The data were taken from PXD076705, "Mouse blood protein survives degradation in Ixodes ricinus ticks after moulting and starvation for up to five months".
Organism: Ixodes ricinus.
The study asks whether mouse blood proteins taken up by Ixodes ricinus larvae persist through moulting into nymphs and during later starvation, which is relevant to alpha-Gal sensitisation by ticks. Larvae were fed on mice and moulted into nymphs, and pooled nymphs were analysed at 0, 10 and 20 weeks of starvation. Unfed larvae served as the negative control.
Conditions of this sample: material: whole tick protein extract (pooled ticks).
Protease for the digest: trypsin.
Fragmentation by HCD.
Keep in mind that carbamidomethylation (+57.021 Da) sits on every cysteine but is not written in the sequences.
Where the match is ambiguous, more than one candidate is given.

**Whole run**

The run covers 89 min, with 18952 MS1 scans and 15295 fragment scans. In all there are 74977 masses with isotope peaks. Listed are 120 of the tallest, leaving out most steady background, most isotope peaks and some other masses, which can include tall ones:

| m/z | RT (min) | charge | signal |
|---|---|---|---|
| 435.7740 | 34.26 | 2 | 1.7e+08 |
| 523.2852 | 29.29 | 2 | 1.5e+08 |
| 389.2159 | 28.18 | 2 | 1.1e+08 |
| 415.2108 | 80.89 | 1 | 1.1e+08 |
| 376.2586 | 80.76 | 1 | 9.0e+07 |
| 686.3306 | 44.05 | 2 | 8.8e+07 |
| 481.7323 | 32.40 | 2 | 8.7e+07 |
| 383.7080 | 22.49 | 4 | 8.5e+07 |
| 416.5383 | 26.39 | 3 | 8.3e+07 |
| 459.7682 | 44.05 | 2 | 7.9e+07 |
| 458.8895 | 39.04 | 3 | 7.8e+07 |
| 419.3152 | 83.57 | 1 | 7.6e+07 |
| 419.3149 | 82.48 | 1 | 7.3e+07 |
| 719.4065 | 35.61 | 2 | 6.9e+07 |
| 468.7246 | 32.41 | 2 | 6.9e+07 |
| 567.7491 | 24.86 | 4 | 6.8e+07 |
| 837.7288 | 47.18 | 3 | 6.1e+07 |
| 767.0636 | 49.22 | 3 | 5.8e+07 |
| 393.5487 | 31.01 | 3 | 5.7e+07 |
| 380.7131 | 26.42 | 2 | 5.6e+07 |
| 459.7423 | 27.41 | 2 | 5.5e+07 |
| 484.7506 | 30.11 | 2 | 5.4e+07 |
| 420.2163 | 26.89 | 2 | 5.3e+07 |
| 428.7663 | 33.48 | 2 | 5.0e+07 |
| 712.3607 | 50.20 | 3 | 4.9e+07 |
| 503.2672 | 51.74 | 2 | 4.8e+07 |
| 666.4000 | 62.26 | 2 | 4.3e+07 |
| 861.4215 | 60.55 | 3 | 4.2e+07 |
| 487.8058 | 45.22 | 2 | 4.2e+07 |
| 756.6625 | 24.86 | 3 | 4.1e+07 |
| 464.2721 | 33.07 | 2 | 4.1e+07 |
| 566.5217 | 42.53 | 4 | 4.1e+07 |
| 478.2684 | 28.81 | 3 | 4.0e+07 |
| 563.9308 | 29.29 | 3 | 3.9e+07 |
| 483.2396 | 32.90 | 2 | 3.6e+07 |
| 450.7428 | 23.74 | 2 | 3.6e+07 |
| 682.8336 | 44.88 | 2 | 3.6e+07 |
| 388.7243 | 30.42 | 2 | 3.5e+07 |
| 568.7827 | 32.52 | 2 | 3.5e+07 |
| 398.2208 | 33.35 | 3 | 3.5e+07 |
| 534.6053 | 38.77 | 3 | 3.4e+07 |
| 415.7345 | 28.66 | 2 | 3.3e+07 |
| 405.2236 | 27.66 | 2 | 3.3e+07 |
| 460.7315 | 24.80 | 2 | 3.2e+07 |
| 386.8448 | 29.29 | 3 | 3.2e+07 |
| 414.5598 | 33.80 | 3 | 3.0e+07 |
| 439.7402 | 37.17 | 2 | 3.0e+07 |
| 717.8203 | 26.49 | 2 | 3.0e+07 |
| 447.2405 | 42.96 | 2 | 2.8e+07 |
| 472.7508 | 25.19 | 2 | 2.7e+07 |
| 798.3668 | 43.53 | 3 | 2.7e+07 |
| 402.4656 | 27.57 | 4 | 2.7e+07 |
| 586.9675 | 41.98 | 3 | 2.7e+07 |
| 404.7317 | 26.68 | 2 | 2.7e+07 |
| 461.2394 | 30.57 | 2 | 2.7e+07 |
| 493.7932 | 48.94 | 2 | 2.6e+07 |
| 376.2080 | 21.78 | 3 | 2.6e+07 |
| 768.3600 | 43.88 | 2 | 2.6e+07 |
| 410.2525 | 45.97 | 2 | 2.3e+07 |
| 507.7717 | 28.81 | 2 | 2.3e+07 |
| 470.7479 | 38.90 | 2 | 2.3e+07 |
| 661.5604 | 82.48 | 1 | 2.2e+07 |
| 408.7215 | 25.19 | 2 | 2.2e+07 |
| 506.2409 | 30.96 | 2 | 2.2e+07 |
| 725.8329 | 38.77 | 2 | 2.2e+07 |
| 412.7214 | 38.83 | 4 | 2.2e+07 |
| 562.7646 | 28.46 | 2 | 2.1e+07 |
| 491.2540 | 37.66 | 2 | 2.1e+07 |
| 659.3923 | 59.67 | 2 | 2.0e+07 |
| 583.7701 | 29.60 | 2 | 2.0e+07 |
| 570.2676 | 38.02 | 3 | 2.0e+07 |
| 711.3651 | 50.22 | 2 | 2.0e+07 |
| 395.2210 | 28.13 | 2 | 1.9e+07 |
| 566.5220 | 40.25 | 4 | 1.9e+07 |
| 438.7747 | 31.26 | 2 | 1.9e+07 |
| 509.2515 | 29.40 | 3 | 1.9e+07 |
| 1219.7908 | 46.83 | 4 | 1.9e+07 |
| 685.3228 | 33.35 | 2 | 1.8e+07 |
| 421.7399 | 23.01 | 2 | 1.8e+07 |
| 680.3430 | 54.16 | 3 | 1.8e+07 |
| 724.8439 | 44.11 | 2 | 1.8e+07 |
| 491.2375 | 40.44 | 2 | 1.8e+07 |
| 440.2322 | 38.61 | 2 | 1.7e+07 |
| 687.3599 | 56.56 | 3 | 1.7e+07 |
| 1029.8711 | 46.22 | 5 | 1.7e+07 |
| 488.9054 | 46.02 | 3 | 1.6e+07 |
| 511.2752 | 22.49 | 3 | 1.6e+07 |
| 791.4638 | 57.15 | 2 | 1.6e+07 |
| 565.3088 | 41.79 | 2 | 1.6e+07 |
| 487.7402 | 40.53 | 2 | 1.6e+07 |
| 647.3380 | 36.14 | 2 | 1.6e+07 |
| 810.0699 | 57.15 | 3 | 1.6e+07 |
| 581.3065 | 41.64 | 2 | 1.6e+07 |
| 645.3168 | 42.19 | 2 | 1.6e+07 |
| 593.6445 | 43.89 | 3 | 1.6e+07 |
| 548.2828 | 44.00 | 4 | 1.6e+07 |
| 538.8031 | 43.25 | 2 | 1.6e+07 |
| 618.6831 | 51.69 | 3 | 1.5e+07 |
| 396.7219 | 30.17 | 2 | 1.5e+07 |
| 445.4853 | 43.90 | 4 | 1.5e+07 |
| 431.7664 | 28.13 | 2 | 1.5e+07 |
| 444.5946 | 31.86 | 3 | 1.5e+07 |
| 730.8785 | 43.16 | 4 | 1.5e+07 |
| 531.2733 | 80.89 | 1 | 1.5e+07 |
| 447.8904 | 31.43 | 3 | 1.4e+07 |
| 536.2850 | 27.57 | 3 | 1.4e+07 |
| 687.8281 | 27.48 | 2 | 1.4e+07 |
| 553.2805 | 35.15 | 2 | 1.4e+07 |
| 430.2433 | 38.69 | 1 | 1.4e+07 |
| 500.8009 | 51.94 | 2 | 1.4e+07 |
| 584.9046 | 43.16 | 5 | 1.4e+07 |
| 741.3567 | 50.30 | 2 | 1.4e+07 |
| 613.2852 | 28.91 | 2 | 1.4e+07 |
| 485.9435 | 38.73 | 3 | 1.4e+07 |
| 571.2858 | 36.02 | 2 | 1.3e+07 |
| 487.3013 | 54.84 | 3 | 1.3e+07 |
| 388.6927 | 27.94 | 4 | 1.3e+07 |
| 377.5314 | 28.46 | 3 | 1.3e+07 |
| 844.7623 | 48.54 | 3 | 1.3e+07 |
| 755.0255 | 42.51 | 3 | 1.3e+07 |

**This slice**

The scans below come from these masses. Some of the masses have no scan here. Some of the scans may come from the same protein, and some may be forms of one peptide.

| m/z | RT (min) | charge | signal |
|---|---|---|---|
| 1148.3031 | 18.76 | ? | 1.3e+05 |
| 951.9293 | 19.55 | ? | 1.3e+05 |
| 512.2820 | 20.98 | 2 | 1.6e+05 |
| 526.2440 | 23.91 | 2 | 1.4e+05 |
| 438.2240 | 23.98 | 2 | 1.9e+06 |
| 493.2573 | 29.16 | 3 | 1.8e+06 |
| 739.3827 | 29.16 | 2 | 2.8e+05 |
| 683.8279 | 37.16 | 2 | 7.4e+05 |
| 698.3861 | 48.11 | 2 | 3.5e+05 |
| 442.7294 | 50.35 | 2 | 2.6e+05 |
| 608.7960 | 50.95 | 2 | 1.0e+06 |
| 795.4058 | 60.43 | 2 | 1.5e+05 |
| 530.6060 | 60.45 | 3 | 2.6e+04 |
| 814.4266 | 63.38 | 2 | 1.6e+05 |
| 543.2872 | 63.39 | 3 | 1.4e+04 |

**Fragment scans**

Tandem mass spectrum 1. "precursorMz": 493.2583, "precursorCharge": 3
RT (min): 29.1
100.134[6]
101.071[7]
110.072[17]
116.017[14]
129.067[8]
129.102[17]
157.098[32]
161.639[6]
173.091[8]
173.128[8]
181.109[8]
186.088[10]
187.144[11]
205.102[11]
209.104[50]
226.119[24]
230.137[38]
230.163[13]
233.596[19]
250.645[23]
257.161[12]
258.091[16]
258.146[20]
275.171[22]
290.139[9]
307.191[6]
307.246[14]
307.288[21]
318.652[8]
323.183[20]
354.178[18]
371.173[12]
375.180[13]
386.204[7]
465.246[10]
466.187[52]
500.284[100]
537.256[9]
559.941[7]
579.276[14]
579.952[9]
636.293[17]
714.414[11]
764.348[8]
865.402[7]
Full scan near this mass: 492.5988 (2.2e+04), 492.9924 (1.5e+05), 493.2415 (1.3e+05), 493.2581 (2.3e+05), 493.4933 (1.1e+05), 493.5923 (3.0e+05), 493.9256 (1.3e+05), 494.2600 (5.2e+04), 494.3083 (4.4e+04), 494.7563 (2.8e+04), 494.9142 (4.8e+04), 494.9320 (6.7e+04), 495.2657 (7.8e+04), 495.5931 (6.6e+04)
Candidate peptides: {"HAPCLGQTLPQQK": "very strong, 99%"}
Protein: AV422 (A0A8F3C463)
Peak assignments:
imm Q 101.071
imm H 110.072
y1-H2O+ 129.102
a2+ 181.109
internal GQ 186.088
b2+ 209.104
internal PQ 226.119
b4++ 233.596
y4++ 250.645
y2-H2O+ 257.161
internal PC 258.091
y2-NH3+ 258.146
y2+ 275.171
b5++ 290.139
y5++ 307.191
b6++ 318.652
internal PQQ 354.178
internal PCL 371.173
y3-NH3+ 386.204
b4+ 466.187
y4+ 500.284
b5+ 579.276
b6+ 636.293
y6+ 714.414
b7+ 764.348
b8+ 865.402

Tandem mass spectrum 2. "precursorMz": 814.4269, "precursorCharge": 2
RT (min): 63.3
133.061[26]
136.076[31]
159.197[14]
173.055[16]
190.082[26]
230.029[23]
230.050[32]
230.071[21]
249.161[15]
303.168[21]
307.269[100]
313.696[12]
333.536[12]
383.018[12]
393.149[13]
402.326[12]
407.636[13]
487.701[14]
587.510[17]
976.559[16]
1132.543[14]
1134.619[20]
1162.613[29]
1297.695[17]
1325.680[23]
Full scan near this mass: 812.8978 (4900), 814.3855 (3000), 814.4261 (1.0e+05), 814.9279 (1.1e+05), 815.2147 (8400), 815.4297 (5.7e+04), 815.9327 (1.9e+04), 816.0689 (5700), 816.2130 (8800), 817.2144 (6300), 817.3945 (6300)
Candidate peptides: {"SNSVLSRLFSAYLGN": "strong, 90%"}
Protein: AV422 (A0A8F3C463)
Peak assignments:
y1+ 133.061
imm Y 136.076
y2-NH3+ 173.055
y2+ 190.082
y3+ 303.168
a11+ 1134.619
b11+ 1162.613
a12+ 1297.695
b12+ 1325.680

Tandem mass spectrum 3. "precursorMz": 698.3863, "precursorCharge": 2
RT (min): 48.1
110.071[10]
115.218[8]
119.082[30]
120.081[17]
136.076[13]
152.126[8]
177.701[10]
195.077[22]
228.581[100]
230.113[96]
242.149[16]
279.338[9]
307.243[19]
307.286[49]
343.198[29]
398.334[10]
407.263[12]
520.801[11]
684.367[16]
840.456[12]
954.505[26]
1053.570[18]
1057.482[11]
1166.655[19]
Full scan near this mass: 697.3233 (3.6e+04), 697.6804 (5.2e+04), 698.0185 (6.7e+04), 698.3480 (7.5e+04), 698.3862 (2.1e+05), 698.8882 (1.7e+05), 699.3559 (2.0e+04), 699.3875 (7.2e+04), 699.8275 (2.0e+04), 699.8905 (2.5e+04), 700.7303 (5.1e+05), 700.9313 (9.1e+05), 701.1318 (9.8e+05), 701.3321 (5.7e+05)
Candidate peptides: {"TQLVNGVNYFIK": "very strong, 99%"}
Protein: Putative cytoplasmic cystatin (A0A131Y5V6)
Peak assignments:
imm F 120.081
imm Y 136.076
b2+ 230.113
internal QL 242.149
b3+ 343.198
y3+ 407.263
y5+ 684.367
y7+ 840.456
y8+ 954.505
y9+ 1053.570
y10+ 1166.655

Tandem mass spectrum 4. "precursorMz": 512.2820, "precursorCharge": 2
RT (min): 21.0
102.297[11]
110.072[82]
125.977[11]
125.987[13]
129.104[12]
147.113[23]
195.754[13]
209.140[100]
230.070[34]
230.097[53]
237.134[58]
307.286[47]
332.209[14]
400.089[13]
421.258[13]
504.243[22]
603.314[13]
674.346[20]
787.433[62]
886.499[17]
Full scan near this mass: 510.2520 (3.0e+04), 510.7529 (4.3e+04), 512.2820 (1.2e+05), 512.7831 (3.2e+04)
Candidate peptides: {"HVIAVNQDK": "very strong, 99%"}
Protein: Alpha-galactosidase (A0A6B0VAY4)
Peak assignments:
imm H 110.072
y1-H2O+ 129.104
y1+ 147.113
a2+ 209.140
b2+ 237.134
b3-H2O+ 332.209
b4+ 421.258
y4+ 504.243
y5+ 603.314
y6+ 674.346
y7+ 787.433
y8+ 886.499

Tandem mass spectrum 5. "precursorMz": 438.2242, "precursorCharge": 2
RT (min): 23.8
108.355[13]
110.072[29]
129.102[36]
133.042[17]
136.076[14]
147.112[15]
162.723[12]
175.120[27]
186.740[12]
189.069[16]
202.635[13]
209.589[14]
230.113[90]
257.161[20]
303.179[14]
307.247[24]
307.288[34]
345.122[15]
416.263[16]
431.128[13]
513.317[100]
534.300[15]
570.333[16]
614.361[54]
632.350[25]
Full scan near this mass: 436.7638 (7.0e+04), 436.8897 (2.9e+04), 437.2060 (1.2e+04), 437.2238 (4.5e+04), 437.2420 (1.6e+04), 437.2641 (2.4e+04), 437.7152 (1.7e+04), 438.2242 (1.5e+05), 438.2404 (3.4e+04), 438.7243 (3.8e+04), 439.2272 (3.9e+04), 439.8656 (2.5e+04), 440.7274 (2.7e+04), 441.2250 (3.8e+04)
Candidate peptides: {"CTTPLQR": "strong, 95%"}
Protein: AV422 (A0A8F3C463)
Peak assignments:
a1+ 133.042
y1+ 175.120
y4++ 257.161
y2+ 303.179
b3-H2O+ 345.122
y3+ 416.263
y4+ 513.317
y5+ 614.361

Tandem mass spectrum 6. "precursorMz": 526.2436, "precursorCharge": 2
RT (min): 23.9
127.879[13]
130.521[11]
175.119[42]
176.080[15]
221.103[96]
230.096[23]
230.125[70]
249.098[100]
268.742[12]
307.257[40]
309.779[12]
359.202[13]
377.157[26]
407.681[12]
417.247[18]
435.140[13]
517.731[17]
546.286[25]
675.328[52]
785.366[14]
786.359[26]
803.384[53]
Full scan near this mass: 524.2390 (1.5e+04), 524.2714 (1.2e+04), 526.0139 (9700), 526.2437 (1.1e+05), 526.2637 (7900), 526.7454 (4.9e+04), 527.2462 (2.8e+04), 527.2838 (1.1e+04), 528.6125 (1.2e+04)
Candidate peptides: {"[Gln->pyro-Glu]-QHQEEIER": "very strong, 99%"}
Protein: ATP synthase F1 subunit epsilon (A0A0K8RIT3)
Peak assignments:
y1+ 175.119
a2+ 221.103
b2+ 249.098
b3+ 377.157
y3+ 417.247
precursor-NH3++ 517.731
y4+ 546.286
y5+ 675.328
y6-H2O+ 785.366
y6-NH3+ 786.359
y6+ 803.384

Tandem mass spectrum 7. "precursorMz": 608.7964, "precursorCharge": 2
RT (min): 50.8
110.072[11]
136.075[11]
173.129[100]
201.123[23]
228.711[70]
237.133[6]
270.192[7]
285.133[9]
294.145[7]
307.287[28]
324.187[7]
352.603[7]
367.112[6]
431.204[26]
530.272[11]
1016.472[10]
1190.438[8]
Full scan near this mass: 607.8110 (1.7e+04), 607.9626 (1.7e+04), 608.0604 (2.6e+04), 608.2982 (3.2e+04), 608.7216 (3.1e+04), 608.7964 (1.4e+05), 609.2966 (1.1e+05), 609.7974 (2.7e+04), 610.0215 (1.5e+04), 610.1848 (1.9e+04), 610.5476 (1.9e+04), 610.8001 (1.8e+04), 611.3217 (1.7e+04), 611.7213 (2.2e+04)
Candidate peptides: {"SLEDEIVHFQ": "strong, 90%"}
Protein: Putative cytoplasmic cystatin (A0A131Y5V6)
Peak assignments:
imm H 110.072
a2+ 173.129
b2+ 201.123
internal VH 237.133
internal HF 285.133
y2+ 294.145
y3+ 431.204
y4+ 530.272
y8+ 1016.472

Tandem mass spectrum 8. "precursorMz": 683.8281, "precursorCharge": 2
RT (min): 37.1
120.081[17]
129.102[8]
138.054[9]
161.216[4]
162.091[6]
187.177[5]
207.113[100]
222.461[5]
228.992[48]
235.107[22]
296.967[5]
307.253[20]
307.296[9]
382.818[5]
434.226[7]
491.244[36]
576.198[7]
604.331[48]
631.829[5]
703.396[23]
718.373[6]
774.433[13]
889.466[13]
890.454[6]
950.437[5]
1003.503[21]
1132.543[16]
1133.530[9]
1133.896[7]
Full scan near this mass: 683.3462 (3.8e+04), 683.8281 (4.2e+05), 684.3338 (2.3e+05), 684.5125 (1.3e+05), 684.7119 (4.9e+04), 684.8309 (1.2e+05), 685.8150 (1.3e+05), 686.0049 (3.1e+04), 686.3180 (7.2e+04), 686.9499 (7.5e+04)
Candidate peptides: {"SFENDAVLGGTEK": "very strong, 99%"}
Protein: Putative salivary lipocalin (A0A0K8RNX8)
Peak assignments:
imm F 120.081
y1-H2O+ 129.102
a2+ 207.113
b2+ 235.107
y4+ 434.226
y5+ 491.244
y6+ 604.331
y7+ 703.396
y8+ 774.433
y9+ 889.466
y10+ 1003.503
y11+ 1132.543

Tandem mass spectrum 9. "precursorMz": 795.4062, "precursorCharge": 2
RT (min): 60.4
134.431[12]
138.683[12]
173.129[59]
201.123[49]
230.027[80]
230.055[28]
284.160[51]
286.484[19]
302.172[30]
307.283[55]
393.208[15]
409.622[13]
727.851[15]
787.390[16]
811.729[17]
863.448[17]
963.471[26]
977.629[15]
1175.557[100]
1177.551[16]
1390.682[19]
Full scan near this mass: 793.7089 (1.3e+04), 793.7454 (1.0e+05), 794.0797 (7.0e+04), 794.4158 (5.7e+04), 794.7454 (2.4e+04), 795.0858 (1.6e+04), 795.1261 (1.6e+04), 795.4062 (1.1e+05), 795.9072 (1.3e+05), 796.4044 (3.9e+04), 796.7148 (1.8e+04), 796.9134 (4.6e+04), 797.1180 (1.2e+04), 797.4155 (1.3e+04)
Candidate peptides: {"TVTLPDAFYLMYR": "strong, 90%"}
Protein: Putative salivary lipocalin (A0A0K8RNX8)
Peak assignments:
a2+ 173.129
b2+ 201.123
b3-H2O+ 284.160
b3+ 302.172
y7+ 963.471
y9+ 1175.557

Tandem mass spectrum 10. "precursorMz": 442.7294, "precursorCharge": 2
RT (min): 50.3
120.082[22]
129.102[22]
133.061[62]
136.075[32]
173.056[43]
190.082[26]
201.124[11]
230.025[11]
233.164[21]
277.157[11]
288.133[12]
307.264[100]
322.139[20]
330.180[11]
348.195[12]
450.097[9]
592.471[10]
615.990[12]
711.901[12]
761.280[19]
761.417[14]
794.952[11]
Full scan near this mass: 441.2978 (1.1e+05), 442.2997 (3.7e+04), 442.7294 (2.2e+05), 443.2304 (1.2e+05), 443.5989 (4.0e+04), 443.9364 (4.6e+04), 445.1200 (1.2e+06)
Candidate peptides: {"LFSAYLGN": "weak, 50%"}
Protein: AV422 (A0A8F3C463), if the peptide is right
Peak assignments:
imm F 120.082
y1+ 133.061
imm Y 136.075
y2-NH3+ 173.056
y2+ 190.082
a2+ 233.164
internal YL 277.157
internal SAY 322.139
b3-H2O+ 330.180
b3+ 348.195

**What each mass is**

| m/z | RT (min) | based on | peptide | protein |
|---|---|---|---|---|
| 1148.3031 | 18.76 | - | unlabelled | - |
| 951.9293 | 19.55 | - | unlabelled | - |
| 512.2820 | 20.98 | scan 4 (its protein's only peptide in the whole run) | HVIAVNQDK | Alpha-galactosidase (A0A6B0VAY4) (rests on one peptide) |
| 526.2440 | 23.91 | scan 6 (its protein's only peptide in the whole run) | [Gln->pyro-Glu]-QHQEEIER | ATP synthase F1 subunit epsilon (A0A0K8RIT3) (rests on one peptide) |
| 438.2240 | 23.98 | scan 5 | CTTPLQR | AV422 (A0A8F3C463) |
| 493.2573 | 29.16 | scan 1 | HAPCLGQTLPQQK | AV422 (A0A8F3C463) |
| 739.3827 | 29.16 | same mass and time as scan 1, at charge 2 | HAPCLGQTLPQQK | AV422 (A0A8F3C463) |
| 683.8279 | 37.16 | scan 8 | SFENDAVLGGTEK | Putative salivary lipocalin (A0A0K8RNX8) |
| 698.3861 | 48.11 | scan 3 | TQLVNGVNYFIK | Putative cytoplasmic cystatin (A0A131Y5V6) |
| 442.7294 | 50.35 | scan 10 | LFSAYLGN (only a guess) | AV422 (A0A8F3C463), if the peptide is right |
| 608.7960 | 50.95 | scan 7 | SLEDEIVHFQ | Putative cytoplasmic cystatin (A0A131Y5V6) |
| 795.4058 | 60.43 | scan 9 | TVTLPDAFYLMYR | Putative salivary lipocalin (A0A0K8RNX8) |
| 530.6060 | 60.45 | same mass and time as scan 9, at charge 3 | TVTLPDAFYLMYR | Putative salivary lipocalin (A0A0K8RNX8) |
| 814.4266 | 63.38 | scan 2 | SNSVLSRLFSAYLGN | AV422 (A0A8F3C463) |
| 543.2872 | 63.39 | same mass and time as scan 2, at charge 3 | SNSVLSRLFSAYLGN | AV422 (A0A8F3C463) |

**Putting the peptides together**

- Scans 1, 2 and 5: 3 peptides of AV422 (A0A8F3C463). These scans cover residues 73-79, 110-122 and 215-229 of its 229 residues. Scan 10 may belong here too.
- Scans 3 and 7: 2 peptides of Putative cytoplasmic cystatin (A0A131Y5V6). These scans cover residues 24-35 and 66-75 of its 75 residues.
- Scans 8 and 9: 2 peptides of Putative salivary lipocalin (A0A0K8RNX8). These scans cover residues 15-40 of its 178 residues.